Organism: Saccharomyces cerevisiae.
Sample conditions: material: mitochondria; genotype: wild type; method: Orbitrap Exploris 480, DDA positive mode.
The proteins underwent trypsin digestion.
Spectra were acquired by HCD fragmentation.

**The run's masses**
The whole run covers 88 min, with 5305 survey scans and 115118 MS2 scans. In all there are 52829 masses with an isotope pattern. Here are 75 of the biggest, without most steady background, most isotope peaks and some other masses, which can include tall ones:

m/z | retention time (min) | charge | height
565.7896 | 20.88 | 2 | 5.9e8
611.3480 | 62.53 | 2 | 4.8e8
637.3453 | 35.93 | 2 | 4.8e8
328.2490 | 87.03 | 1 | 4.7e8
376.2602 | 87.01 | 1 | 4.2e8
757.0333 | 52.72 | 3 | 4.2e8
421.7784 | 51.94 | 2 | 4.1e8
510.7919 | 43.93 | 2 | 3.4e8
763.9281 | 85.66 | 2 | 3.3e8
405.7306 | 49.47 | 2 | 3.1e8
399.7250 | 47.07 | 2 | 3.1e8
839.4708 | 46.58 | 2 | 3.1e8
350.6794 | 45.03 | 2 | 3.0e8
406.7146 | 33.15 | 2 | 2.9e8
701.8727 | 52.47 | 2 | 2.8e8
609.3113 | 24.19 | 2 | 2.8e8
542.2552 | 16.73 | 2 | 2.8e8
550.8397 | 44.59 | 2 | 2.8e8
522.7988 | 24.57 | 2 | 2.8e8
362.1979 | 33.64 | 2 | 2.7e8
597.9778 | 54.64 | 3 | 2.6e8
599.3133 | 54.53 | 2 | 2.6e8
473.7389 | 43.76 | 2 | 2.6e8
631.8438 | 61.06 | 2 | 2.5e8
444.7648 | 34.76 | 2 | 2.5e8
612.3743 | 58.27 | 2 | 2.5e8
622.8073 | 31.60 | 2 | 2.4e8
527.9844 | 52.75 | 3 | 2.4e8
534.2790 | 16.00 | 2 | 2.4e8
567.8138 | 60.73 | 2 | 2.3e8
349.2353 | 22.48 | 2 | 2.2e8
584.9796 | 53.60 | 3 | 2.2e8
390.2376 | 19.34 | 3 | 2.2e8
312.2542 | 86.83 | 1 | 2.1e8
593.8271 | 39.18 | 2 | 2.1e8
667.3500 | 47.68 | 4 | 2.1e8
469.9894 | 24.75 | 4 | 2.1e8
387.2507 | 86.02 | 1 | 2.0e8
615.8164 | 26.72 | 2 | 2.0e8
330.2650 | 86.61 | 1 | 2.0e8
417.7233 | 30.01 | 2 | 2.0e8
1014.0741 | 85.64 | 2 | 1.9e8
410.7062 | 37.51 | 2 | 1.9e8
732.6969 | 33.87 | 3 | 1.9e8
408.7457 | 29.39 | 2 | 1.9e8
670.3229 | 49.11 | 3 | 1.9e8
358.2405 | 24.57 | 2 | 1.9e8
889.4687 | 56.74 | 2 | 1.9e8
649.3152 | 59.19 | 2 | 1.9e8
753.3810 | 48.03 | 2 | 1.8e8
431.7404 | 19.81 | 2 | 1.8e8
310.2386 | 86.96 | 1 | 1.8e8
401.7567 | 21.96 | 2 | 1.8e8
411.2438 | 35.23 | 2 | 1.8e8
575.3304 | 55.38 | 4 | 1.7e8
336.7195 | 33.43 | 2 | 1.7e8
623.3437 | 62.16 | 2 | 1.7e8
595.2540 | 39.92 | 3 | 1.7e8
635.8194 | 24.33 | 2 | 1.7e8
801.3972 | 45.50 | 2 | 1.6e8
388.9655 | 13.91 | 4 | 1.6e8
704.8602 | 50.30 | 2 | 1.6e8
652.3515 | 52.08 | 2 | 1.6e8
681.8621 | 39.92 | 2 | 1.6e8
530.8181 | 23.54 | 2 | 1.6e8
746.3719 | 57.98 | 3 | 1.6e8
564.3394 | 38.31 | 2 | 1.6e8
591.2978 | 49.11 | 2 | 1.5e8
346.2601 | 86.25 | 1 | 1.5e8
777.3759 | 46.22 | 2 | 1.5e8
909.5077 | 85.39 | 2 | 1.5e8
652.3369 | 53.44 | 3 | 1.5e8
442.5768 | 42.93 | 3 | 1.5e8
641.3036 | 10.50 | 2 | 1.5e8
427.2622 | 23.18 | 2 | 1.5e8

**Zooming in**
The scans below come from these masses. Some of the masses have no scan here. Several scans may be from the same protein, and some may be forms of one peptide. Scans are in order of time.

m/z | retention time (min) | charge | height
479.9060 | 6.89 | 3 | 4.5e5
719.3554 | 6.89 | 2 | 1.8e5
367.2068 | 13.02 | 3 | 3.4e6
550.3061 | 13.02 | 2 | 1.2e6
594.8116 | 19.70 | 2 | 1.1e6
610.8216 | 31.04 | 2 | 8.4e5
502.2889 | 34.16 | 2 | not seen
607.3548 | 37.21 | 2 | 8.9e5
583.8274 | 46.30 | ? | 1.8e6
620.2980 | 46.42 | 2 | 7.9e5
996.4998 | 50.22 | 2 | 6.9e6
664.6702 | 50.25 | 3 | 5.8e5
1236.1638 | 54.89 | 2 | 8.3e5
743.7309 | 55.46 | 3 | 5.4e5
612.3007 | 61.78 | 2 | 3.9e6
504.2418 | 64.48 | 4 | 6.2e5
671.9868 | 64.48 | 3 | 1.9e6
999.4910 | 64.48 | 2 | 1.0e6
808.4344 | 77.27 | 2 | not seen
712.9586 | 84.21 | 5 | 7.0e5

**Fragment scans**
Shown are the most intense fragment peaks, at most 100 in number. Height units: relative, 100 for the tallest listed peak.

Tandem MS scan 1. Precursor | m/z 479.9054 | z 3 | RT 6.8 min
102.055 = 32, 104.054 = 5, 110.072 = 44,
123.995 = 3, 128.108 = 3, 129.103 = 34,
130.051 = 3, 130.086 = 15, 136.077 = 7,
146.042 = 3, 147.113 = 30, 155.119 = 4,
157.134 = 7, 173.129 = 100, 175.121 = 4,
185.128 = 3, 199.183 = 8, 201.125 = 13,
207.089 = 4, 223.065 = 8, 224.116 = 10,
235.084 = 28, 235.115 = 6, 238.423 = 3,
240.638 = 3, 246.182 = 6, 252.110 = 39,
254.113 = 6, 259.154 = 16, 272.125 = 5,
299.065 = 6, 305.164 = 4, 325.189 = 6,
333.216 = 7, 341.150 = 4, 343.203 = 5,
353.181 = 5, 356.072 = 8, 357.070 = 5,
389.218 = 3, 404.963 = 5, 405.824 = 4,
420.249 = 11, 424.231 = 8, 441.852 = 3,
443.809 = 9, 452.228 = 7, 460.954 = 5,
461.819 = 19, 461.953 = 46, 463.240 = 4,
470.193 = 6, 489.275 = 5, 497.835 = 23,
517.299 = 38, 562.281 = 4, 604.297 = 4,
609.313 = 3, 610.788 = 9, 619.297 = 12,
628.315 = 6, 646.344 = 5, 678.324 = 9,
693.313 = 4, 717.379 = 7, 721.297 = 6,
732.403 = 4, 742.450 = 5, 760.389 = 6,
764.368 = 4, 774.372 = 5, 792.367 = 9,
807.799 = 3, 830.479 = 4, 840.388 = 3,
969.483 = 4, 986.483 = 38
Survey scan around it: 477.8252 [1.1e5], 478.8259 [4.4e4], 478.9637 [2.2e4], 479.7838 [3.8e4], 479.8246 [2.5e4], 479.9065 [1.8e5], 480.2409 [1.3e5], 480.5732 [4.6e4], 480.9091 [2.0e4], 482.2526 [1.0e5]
Peak labels: 147.113 (y1), 246.182 (y2), 333.216 (y3), 420.249 (y4), 517.299 (y5), 259.154 (y5++), 646.344 (y6), 760.389 (y7), 986.483 (y9), 562.281 (y10++), 619.297 (y11++), 201.125 (b2), 452.228 (b4), 678.324 (b6), 792.367 (b7), 129.103 (y1-H2O), 130.086 (y1-NH3), 610.788 (y11-NH3++), 173.129 (a2), 424.231 (a4), 764.368 (a7), 224.116 (int NH-CO), 252.110 (int NH), 254.113 (int PSS-H2O), 272.125 (int PSS), 341.150 (int PEN), 470.193 (int PENE), 102.055 (imm E), 110.072 (imm H)
Suggested sequence: SLNHPENEPSSVK
Posterior probability: 0.99

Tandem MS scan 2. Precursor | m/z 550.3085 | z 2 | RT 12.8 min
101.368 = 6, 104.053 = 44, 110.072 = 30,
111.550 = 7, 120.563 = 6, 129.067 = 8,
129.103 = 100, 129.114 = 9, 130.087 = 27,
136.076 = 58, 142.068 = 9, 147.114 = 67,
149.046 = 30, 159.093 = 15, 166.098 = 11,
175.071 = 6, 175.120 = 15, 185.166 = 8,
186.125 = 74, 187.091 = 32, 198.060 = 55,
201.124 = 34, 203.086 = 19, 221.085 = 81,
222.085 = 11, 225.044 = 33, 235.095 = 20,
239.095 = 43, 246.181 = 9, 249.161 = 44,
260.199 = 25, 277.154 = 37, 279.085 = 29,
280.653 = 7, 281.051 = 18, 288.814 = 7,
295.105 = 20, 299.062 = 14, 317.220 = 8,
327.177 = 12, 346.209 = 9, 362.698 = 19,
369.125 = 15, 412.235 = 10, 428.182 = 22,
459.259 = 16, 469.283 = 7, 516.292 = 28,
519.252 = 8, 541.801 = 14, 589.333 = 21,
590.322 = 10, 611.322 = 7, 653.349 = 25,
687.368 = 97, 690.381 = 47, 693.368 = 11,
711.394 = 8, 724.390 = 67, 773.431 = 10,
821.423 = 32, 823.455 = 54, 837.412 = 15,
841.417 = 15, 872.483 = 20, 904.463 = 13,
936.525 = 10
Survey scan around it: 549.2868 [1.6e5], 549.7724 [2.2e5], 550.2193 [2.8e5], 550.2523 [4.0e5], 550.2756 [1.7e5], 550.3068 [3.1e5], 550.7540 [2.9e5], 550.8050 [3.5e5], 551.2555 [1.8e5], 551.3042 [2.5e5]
Peak labels: 175.120 (y1), 516.292 (y4), 653.349 (y5), 327.177 (y5++), 724.390 (y6), 362.698 (y6++), 823.455 (y7), 412.235 (y7++), 936.525 (y8), 277.154 (b2), 249.161 (a2), 541.801 (prec-NH3++), 110.072 (imm H), 129.114 (imm R), 136.076 (imm Y)
Suggested sequence: YLVAHNINR
Posterior probability: 0.99
Apparently also in the isolation window: MM(ox)MTSGQAVK, charge 2, m/z 550.25; its peaks: 147.114 (y1), 246.181 (y2), 279.085 (b2), 317.220 (y3), 589.333 (y6), 690.381 (y7), 821.423 (y8)

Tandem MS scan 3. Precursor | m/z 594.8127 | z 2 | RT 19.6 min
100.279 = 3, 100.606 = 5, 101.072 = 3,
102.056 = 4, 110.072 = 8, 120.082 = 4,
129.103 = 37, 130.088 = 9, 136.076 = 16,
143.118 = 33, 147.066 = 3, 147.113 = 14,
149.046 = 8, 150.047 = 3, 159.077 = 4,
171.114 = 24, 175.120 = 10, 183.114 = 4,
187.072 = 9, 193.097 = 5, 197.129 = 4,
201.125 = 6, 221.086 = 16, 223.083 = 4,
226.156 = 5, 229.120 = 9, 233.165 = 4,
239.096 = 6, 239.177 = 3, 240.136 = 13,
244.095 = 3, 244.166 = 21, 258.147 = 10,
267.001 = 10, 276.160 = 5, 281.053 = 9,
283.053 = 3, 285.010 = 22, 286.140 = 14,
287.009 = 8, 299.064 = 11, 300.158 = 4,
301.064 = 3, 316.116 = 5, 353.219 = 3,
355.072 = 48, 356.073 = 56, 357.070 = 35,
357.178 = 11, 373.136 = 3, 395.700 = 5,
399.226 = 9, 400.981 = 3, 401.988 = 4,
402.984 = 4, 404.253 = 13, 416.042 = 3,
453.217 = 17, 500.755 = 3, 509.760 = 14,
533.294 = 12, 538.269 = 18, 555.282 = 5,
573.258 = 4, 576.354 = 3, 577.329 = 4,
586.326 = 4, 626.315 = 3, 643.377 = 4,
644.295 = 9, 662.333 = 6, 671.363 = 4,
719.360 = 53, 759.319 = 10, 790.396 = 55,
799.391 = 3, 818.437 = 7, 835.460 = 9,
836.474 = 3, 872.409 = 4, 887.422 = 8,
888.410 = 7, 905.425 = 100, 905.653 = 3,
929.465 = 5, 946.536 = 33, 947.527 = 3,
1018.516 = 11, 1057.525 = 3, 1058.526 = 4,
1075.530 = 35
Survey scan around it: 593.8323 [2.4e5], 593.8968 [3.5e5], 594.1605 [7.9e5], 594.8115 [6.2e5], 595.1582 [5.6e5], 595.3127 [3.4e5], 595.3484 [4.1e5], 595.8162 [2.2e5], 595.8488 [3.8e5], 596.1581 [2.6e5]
Peak labels: 175.120 (y1), 533.294 (y4), 662.333 (y5), 818.437 (y6), 1018.516 (y8), 509.760 (y8++), 1075.530 (y9), 538.269 (y9++), 171.114 (b2), 300.158 (b3), 500.755 (y8-H2O++), 1057.525 (y9-H2O), 143.118 (a2), 101.072 (imm Q), 102.056 (imm E)
Suggested sequence: IGEAREVMQR
Posterior probability: 0.99

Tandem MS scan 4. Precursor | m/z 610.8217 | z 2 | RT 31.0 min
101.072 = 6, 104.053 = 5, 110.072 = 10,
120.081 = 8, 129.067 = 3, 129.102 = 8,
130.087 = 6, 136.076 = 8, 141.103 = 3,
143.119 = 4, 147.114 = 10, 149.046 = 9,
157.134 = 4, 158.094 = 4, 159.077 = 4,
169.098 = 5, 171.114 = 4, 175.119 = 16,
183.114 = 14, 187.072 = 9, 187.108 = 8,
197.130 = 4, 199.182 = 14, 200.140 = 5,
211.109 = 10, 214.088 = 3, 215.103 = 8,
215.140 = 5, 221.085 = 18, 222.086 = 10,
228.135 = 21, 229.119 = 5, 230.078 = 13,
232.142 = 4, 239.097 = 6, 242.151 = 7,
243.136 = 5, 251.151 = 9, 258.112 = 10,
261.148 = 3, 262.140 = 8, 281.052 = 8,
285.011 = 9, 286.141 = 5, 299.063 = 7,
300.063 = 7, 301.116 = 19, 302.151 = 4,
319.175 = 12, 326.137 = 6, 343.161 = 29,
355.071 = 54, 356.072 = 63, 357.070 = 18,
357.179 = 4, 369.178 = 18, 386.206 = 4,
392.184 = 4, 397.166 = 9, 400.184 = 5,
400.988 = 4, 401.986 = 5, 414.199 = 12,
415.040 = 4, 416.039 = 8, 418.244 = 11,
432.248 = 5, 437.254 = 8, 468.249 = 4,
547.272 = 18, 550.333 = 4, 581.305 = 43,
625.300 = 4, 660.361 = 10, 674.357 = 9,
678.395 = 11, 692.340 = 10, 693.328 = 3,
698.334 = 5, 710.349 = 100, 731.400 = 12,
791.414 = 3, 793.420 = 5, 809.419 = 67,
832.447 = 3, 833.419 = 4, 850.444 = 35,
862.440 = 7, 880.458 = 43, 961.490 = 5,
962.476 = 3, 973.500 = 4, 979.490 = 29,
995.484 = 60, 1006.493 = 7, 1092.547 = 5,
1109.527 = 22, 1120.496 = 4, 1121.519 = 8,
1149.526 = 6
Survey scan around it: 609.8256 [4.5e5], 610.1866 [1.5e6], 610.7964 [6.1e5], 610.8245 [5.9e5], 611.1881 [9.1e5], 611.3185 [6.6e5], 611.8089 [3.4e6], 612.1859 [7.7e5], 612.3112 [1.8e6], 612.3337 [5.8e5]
Peak labels: 175.119 (y1), 437.254 (y3), 550.333 (y4), 678.395 (y5), 793.420 (y6), 850.444 (y7), 979.490 (y8), 1092.547 (y9), 129.067 (b2), 242.151 (b3), 158.094 (y1-NH3), 832.447 (y7-H2O), 833.419 (y7-NH3), 961.490 (y8-H2O), 962.476 (y8-NH3), 101.072 (a2), 136.076 (imm Y)
Suggested sequence: GAIEGDQIVYR
Posterior probability: 0.90

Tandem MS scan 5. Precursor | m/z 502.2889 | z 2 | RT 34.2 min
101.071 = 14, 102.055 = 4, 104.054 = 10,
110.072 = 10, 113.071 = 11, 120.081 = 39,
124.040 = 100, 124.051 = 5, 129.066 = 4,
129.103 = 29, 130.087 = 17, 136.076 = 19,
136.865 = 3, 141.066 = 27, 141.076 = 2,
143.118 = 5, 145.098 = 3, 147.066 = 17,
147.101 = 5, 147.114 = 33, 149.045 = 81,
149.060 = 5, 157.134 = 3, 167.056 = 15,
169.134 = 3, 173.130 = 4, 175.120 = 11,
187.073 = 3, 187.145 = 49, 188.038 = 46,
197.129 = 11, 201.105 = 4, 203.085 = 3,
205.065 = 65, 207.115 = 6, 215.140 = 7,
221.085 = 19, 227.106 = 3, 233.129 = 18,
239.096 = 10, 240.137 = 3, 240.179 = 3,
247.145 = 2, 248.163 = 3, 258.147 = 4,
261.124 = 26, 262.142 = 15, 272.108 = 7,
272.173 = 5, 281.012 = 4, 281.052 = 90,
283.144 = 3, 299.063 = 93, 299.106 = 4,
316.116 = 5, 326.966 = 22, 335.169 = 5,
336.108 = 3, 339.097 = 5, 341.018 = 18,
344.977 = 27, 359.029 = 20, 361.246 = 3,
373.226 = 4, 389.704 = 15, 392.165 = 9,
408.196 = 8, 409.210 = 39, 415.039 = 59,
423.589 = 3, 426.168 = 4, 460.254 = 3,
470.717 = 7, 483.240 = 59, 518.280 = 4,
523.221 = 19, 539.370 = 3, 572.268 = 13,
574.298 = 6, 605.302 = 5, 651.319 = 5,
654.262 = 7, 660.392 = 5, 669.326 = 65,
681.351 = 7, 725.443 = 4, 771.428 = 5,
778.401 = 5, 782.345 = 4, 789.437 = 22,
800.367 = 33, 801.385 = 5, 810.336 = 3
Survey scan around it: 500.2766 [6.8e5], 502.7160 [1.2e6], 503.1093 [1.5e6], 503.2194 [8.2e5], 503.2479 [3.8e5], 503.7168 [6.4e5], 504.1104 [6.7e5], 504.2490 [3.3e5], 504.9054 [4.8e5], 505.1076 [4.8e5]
Peak labels: 147.114 (y1), 248.163 (y2), 361.246 (y3), 660.392 (y6), 789.437 (y7), 215.140 (b2), 129.103 (y1-H2O), 130.087 (y1-NH3), 771.428 (y7-H2O), 197.129 (b2-H2O), 187.145 (a2), 102.055 (imm E)
Suggested sequence: TIEGEILTK
Posterior probability: 0.65
Apparently also in the isolation window: GM(ox)MPYFDK, charge 2, m/z 502.72; its peaks: 205.065 (b2), 262.142 (y2), 336.108 (b3), 409.210 (y3), 669.326 (y5), 800.367 (y6)

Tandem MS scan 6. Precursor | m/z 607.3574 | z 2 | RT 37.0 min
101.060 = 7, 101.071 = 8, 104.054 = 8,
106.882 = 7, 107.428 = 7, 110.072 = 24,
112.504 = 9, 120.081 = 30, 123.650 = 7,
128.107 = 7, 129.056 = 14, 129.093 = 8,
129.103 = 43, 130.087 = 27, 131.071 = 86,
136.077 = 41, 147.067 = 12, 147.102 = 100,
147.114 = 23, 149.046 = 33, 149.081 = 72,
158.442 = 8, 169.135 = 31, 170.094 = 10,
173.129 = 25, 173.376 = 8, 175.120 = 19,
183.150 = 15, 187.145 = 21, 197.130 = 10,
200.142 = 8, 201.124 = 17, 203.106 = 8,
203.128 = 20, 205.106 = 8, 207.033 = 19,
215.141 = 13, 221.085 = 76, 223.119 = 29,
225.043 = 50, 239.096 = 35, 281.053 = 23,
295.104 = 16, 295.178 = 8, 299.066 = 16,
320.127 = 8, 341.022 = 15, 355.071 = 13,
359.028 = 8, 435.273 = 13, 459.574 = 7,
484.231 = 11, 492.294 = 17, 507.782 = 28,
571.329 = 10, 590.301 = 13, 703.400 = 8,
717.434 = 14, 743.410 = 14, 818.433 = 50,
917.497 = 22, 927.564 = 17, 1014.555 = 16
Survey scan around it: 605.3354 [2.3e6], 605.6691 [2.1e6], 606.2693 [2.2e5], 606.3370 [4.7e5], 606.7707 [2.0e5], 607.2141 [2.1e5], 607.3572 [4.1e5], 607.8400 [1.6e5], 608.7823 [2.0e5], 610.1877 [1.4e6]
Peak labels: none
Suggested sequence: no confident match

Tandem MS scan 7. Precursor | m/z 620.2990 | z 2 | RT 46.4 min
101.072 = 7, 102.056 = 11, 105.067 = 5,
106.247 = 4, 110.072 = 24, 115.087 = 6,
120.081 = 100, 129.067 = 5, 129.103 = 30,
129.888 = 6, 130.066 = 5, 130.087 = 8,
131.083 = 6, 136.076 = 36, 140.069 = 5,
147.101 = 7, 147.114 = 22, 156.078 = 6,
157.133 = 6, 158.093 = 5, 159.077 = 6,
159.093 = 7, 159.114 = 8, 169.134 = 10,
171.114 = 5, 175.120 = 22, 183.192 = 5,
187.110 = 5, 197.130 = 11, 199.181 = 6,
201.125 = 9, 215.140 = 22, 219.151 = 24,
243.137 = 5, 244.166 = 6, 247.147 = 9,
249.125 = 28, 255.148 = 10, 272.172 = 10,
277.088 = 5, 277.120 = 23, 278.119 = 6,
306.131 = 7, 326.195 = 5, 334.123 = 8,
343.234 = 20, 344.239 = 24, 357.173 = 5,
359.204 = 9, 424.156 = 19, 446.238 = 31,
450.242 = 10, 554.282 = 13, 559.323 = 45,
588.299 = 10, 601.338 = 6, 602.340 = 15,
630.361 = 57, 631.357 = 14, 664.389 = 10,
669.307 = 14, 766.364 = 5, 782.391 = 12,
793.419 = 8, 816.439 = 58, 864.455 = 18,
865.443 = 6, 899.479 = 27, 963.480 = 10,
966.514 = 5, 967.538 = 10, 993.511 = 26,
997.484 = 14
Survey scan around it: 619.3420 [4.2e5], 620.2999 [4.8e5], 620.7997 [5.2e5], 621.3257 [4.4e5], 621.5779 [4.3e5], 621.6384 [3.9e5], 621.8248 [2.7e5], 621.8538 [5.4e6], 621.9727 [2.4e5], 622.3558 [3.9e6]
Peak labels: 175.120 (y1), 272.172 (y2), 359.204 (y3), 446.238 (y4), 559.323 (y5), 630.361 (y6), 816.439 (y7), 963.480 (y8), 277.120 (b2), 424.156 (b3), 158.093 (y1-NH3), 255.148 (y2-NH3), 899.479 (y8-CH4SO), 249.125 (a2), 588.299 (prec-CH4SO++), 201.125 (int LS), 277.088 (int EM(ox)), 306.131 (int M(ox)W-CO), 334.123 (int M(ox)W), 102.056 (imm E), 120.081 (imm F), 159.093 (imm W)
Suggested sequence: FEM(ox)WALSSPR
Posterior probability: 0.99

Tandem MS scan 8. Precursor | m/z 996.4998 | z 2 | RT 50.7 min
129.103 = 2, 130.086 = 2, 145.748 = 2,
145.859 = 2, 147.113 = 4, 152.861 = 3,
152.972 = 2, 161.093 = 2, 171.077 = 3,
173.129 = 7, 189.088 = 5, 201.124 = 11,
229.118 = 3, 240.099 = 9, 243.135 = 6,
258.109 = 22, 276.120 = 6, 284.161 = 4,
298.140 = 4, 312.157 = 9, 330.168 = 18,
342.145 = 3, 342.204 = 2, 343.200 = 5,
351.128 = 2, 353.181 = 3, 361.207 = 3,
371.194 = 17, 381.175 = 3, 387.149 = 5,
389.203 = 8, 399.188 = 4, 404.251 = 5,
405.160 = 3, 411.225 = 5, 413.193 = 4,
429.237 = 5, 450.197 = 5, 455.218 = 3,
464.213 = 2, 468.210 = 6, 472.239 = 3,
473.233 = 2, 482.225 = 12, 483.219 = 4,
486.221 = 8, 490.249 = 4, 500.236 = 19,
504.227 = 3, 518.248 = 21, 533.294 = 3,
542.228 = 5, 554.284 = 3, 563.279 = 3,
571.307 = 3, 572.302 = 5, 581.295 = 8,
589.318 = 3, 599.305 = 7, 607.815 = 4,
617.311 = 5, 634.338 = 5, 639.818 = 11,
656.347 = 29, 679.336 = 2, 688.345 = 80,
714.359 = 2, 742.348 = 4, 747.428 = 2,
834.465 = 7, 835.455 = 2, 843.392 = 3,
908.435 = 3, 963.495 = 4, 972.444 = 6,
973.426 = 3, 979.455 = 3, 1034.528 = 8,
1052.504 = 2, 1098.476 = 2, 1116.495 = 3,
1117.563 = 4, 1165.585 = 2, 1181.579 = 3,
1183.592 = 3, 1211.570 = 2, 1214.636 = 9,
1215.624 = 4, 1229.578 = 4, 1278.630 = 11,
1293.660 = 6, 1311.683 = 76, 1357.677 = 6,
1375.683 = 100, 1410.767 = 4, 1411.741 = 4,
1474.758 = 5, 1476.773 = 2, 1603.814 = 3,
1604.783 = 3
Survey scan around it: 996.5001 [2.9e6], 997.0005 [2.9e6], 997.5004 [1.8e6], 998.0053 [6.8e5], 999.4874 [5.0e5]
Peak labels: 147.113 (y1), 404.251 (y4), 533.294 (y5), 634.338 (y6), 747.428 (y7), 834.465 (y8), 963.495 (y9), 1034.528 (y10), 1181.579 (y11), 1278.630 (y12), 639.818 (y12++), 1375.683 (y13), 688.345 (y13++), 1474.758 (y14), 1603.814 (y15), 189.088 (b2), 276.120 (b3), 389.203 (b4), 518.248 (b5), 617.311 (b6), 714.359 (b7), 129.103 (y1-H2O), 130.086 (y1-NH3), 1214.636 (y12-CH4SO), 607.815 (y12-CH4SO++), 1311.683 (y13-CH4SO), 1357.677 (y13-H2O), 656.347 (y13-CH4SO++), 679.336 (y13-H2O++), 171.077 (b2-H2O), 258.109 (b3-H2O), 371.194 (b4-H2O), 500.236 (b5-H2O), 599.305 (b6-H2O), 161.093 (a2), 361.207 (a4), 490.249 (a5), 589.318 (a6), 173.129 (int SI-CO), 201.124 (int SI), 229.118 (int EV), 243.135 (int IE), 312.157 (int SIE-H2O), 330.168 (int SIE), 342.204 (int IEV), 429.237 (int SIEV), 542.228 (int PPM(ox)AE)
Suggested sequence: STSIEVPPM(ox)AESLTEGSLK
Posterior probability: 0.99

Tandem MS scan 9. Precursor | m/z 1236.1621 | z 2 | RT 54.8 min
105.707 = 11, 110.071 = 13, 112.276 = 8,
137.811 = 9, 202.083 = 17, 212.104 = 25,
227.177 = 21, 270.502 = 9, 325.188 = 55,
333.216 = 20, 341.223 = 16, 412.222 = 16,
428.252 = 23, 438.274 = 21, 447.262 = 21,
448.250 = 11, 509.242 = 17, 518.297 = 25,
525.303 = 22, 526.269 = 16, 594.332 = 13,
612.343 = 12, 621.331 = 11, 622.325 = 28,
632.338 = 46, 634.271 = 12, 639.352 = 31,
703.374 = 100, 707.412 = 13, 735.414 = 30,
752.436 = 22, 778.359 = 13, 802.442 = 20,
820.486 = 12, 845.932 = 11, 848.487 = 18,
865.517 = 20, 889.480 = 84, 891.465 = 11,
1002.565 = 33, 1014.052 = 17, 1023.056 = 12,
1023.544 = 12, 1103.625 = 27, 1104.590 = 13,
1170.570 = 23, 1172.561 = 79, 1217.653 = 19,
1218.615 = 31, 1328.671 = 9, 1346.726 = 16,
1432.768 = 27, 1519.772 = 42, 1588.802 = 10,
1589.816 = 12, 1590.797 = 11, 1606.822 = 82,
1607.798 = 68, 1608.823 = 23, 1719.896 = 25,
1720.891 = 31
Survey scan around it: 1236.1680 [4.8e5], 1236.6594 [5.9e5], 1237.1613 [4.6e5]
Peak labels: 333.216 (y3), 447.262 (y4), 518.297 (y5), 632.338 (y6), 703.374 (y7), 802.442 (y8), 889.480 (y9), 1002.565 (y10), 1103.625 (y11), 1217.653 (y12), 1432.768 (y14), 1519.772 (y15), 1606.822 (y16), 1719.896 (y17), 227.177 (b2), 341.223 (b3), 428.252 (b4), 525.303 (b5), 639.352 (b6), 752.436 (b7), 865.517 (b8), 1328.671 (y13-NH3), 1588.802 (y16-H2O), 1589.816 (y16-NH3), 621.331 (b6-H2O), 622.325 (b6-NH3), 735.414 (b7-NH3), 848.487 (b8-NH3), 202.083 (int NS), 212.104 (int PN), 325.188 (int PNL), 412.222 (int LNSP), 438.274 (int PNLL), 612.343 (int PNLLSS), 1720.891 (y17 isotope)
Suggested sequence: LLNSPNLLSSSQNTISVANANSVK
Posterior probability: 0.99

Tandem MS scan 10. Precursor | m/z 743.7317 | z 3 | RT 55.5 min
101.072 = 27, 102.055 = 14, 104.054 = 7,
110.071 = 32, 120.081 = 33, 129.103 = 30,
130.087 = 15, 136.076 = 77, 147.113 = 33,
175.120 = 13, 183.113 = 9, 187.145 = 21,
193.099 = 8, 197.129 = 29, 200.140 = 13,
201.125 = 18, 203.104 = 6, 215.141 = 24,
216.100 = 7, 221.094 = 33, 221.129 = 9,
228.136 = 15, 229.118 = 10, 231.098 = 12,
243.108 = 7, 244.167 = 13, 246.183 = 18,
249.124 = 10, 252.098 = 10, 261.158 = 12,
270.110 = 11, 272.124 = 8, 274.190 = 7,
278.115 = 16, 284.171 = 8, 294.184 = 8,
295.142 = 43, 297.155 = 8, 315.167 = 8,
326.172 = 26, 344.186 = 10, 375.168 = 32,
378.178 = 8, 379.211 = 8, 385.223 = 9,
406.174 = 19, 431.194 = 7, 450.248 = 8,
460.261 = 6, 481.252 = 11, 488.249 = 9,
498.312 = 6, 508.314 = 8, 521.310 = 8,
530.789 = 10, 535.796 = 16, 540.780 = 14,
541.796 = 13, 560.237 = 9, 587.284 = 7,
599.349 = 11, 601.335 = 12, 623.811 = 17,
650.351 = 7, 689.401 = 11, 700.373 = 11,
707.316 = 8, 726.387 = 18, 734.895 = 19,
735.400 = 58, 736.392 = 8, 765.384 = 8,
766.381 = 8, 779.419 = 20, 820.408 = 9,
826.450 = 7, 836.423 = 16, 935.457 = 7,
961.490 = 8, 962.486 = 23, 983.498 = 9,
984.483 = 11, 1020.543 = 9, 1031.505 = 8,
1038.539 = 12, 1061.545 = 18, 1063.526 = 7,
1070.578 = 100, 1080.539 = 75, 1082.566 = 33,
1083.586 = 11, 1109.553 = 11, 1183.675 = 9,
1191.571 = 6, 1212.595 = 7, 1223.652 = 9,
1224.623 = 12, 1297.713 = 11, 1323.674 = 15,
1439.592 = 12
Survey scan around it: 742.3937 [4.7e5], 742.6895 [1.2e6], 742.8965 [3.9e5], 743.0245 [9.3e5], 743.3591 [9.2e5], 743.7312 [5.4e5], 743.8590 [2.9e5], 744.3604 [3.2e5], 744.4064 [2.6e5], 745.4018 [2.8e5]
Peak labels: 175.120 (y1), 689.401 (y6), 826.450 (y7), 1070.578 (y9), 535.796 (y9++), 1183.675 (y10), 1297.713 (y11), 779.419 (y13++), 215.141 (b2), 344.186 (b3), 197.129 (b2-H2O), 326.172 (b3-H2O), 962.486 (b17-H2O++), 187.145 (a2), 375.168 (int NPY), 102.055 (imm E), 110.071 (imm H), 120.081 (imm F), 136.076 (imm Y)
Suggested sequence: ITELTNPYNIPFHNSTVLR
Posterior probability: 0.99

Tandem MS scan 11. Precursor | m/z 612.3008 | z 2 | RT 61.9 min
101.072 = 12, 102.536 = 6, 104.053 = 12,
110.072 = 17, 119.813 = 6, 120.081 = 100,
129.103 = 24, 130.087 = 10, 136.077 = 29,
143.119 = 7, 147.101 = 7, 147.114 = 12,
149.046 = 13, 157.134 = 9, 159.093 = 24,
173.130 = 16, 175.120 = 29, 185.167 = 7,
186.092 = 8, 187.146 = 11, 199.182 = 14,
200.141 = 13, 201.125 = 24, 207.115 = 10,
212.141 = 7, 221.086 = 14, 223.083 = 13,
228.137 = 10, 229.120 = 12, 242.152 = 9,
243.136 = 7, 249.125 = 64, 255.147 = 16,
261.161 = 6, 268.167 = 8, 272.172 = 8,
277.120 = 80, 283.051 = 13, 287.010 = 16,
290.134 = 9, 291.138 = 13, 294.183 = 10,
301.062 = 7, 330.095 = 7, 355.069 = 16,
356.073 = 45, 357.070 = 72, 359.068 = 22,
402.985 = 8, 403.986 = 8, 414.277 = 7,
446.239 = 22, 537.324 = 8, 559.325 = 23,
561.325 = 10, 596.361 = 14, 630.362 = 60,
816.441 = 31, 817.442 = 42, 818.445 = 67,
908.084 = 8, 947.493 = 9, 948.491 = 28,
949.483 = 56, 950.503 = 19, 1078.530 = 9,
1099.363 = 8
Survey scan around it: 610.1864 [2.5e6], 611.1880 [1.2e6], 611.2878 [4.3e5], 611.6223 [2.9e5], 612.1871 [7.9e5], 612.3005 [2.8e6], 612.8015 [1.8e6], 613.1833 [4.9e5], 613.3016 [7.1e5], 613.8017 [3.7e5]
Compared with scan 7, the neutral mass is about 16.00 Da lighter. The peaks in common include scan 7's b2, y1, y2, y4, y5, y6 and y7. Shifted by that mass: that scan's y8 to 947.493.
Peak labels: 175.120 (y1), 272.172 (y2), 446.239 (y4), 559.325 (y5), 630.362 (y6), 816.441 (y7), 947.493 (y8), 277.120 (b2), 255.147 (y2-NH3), 249.125 (a2), 104.053 (imm M), 120.081 (imm F), 159.093 (imm W)
Suggested sequence: FEMWALSSPR
Posterior probability: 0.99

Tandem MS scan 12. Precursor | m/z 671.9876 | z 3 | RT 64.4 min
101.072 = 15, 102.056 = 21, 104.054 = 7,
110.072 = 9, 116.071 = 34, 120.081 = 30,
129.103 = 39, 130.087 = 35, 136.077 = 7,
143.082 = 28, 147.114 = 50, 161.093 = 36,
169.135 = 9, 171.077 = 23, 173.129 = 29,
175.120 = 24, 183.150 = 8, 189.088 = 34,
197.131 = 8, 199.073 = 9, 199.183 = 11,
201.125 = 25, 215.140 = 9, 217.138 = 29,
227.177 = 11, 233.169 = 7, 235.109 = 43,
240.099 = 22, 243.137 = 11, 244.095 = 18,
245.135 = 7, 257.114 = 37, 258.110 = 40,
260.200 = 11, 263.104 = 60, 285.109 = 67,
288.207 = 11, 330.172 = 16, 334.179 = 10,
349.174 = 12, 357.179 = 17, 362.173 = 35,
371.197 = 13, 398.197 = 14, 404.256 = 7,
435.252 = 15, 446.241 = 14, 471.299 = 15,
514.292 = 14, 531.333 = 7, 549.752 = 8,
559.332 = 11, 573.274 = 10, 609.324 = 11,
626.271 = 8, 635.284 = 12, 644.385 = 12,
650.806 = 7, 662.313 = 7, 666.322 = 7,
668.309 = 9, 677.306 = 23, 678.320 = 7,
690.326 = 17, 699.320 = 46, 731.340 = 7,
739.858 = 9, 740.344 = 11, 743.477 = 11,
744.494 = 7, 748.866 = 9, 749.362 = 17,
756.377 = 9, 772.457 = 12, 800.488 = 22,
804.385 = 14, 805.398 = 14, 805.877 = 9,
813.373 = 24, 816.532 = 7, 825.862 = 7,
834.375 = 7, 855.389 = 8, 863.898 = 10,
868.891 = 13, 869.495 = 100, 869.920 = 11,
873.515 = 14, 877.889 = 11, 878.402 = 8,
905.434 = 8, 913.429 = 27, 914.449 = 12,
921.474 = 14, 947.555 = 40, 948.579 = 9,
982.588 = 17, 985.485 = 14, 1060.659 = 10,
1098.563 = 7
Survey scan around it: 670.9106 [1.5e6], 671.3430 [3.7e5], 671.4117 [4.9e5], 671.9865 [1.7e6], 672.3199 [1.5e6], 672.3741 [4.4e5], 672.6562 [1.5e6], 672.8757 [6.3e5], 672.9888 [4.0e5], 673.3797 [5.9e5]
Against scan 8, this peptide measures about 21.96 Da heavier. Recurring here: scan 8's b2, y1 and y4. Shifted by that mass, divided by the ion's charge: scan 8's y12++ to 650.806, y13++ to 699.320.
Peak labels: 147.114 (y1), 260.200 (y2), 404.256 (y4), 650.806 (y12++), 699.320 (y13++), 748.866 (y14++), 813.373 (y15++), 869.920 (y16++), 913.429 (y17++), 189.088 (b2), 129.103 (y1-H2O), 130.087 (y1-NH3), 690.326 (y13-H2O++), 739.858 (y14-H2O++), 740.344 (y14-NH3++), 804.385 (y15-H2O++), 171.077 (b2-H2O), 258.110 (b3-H2O), 371.197 (b4-H2O), 161.093 (a2), 666.322 (prec-NH3+++), 102.056 (imm E), 104.054 (imm M)
Suggested sequence: STSIEVPPMAESLTEGSLK and a potassium ion in place of a proton (+37.956 Da), position not fixed by the fragments
Posterior probability: 0.90

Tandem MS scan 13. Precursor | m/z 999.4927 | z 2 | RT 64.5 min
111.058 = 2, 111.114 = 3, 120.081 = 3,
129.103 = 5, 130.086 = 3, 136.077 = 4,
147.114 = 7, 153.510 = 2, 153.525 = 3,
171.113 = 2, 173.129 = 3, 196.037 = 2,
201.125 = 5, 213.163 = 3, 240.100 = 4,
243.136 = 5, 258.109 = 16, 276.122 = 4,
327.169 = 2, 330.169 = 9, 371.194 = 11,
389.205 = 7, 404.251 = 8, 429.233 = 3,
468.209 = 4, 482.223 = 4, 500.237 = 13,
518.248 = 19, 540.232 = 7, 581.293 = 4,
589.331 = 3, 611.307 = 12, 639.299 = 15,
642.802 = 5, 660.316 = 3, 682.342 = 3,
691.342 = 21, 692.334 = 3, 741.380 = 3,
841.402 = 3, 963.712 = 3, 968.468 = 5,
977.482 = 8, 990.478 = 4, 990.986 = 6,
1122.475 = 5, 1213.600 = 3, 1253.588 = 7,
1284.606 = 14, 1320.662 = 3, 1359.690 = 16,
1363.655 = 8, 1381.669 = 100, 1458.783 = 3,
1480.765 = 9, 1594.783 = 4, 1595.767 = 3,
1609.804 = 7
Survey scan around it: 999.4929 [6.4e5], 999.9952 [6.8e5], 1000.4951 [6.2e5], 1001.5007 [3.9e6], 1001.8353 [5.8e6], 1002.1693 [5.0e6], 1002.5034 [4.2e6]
Peak labels: 147.114 (y1), 404.251 (y4), 1284.606 (y12), 642.802 (y12++), 1381.669 (y13), 691.342 (y13++), 1609.804 (y15), 276.122 (b3), 389.205 (b4), 518.248 (b5), 129.103 (y1-H2O), 130.086 (y1-NH3), 968.468 (y9-NH3), 1363.655 (y13-H2O), 682.342 (y13-H2O++), 258.109 (b3-H2O), 371.194 (b4-H2O), 500.237 (b5-H2O), 990.478 (prec-H2O++), 990.986 (prec-NH3++), 173.129 (int SI-CO), 201.125 (int SI), 243.136 (int IE), 330.169 (int SIE), 429.233 (int SIEV)
Suggested sequence: STSIEVPPMAESLTEGSLK plus a sodium ion in place of a proton (+21.982 Da), site not determined
Posterior probability: 0.40

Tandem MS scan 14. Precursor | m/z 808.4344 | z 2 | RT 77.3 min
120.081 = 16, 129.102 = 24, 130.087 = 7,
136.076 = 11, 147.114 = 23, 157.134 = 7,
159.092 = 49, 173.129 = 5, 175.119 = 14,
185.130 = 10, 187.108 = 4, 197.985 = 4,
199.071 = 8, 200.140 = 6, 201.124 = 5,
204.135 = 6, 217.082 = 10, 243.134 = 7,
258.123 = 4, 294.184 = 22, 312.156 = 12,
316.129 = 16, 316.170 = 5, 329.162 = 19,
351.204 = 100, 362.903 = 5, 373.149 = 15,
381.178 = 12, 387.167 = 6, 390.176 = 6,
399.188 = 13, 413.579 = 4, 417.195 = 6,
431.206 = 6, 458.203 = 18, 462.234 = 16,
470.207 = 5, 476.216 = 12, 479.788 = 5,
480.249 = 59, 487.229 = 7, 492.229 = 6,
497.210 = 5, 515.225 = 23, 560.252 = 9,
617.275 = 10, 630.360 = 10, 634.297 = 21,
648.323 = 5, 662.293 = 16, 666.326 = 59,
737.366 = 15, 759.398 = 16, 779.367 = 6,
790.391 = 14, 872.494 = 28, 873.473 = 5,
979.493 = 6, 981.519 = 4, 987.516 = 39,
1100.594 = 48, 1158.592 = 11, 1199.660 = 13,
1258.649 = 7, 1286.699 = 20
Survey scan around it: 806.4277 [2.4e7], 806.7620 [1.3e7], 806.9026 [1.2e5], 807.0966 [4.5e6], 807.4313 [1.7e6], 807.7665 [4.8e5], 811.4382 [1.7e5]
Peak labels: 175.119 (y1), 630.360 (y5), 759.398 (y6), 872.494 (y7), 987.516 (y8), 1100.594 (y9), 1199.660 (y10), 1286.699 (y11), 217.082 (b2), 417.195 (b4), 199.071 (b2-H2O), 312.156 (b3-H2O), 399.188 (b4-H2O)
Suggested sequence: ESLSVLDIENEIVR
Posterior probability: 0.99

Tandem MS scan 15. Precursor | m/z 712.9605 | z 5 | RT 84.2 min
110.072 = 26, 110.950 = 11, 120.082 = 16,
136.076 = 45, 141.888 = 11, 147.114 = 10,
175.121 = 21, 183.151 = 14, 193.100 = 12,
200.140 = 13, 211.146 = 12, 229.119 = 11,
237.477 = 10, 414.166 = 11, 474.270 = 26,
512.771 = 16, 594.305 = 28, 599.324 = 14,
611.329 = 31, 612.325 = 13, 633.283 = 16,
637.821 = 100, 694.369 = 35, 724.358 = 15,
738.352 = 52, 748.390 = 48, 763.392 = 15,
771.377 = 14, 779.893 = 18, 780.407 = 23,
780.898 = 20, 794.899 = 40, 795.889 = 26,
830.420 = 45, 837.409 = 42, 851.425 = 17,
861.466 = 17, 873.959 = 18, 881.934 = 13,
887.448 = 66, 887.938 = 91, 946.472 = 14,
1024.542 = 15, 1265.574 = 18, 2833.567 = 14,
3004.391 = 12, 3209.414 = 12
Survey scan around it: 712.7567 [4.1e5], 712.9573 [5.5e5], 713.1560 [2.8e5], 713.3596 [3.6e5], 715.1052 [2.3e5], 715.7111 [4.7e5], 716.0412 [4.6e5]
Peak labels: 175.121 (y1), 474.270 (y4), 611.329 (y5), 748.390 (y6), 861.466 (y7), 1024.542 (y8), 512.771 (y8++), 594.305 (y9++), 637.821 (y10++), 694.369 (y11++), 779.893 (y13++), 837.409 (y14++), 1265.574 (b11), 633.283 (b11++), 738.352 (b13++), 794.899 (b14++), 830.420 (b15++), 887.448 (b16++), 771.377 (y13-NH3++), 183.151 (int PI-CO), 211.146 (int PI), 229.119 (int LD), 414.166 (int SYY), 110.072 (imm H), 136.076 (imm Y)
Suggested sequence: N(deam)GTHTLM(ox)ELNHPIIANLDGNISYYIHHALDR as its M+1 isotope
Posterior probability: 0.80
Lower-ranked matches: NGTHTLM(ox)ELN(deam)HPIIANLDGNISYYIHHALDR as its M+1 isotope (0.10)

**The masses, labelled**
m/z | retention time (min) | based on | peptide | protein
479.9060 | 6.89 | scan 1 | SLNHPENEPSSVK | CCS1
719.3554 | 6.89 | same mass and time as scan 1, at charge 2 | SLNHPENEPSSVK | CCS1
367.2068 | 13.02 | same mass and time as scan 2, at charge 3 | YLVAHNINR | MCT1
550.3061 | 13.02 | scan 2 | YLVAHNINR | MCT1
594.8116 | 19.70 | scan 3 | IGEAREVMQR | ARF1 (or a close relative)
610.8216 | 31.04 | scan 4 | GAIEGDQIVYR | KGD2
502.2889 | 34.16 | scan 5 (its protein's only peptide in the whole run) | TIEGEILTK (uncertain) | PUS2, if the peptide is right (rests on one peptide)
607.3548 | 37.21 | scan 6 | not assigned | -
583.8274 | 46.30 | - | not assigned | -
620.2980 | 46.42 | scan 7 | FEM(ox)WALSSPR | MCT1
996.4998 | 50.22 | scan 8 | STSIEVPPM(ox)AESLTEGSLK | KGD2
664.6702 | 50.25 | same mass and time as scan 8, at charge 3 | STSIEVPPM(ox)AESLTEGSLK | KGD2
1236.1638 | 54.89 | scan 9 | LLNSPNLLSSSQNTISVANANSVK | MCT1
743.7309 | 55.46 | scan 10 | ITELTNPYNIPFHNSTVLR | MCT1
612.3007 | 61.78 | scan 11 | FEMWALSSPR | MCT1
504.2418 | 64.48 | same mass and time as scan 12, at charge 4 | STSIEVPPMAESLTEGSLK and a potassium ion in place of a proton (+37.956 Da), position not fixed by the fragments | KGD2
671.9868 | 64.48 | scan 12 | STSIEVPPMAESLTEGSLK, carrying a potassium ion in place of a proton (+37.956 Da) at an undetermined site | KGD2
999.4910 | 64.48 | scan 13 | STSIEVPPMAESLTEGSLK with a sodium ion in place of a proton (+21.982 Da); the site is not settled (only a guess) | KGD2, if the peptide is right
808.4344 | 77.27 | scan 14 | ESLSVLDIENEIVR | KGD2
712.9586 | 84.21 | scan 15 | N(deam)GTHTLM(ox)ELNHPIIANLDGNISYYIHHALDR as its M+1 isotope (uncertain) | MCT1

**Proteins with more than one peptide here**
- Scans 2, 7, 9, 10, 11 and 15: 5 peptides of Malonyl CoA-acyl carrier protein transacylase, mitochondrial (MCT1, Q12283). These scans cover residues 141-149, 153-162, 173-196, 223-241 and 258-288 of its 360 residues.
- Scans 4, 8, 12 and 14: 3 peptides of Dihydrolipoyllysine-residue succinyltransferase component of 2-oxoglutarate dehydrogenase complex, mitochondrial (KGD2, P19262). These scans cover residues 73-91, 313-323 and 347-360 of its 463 residues. Scan 13 may belong here too.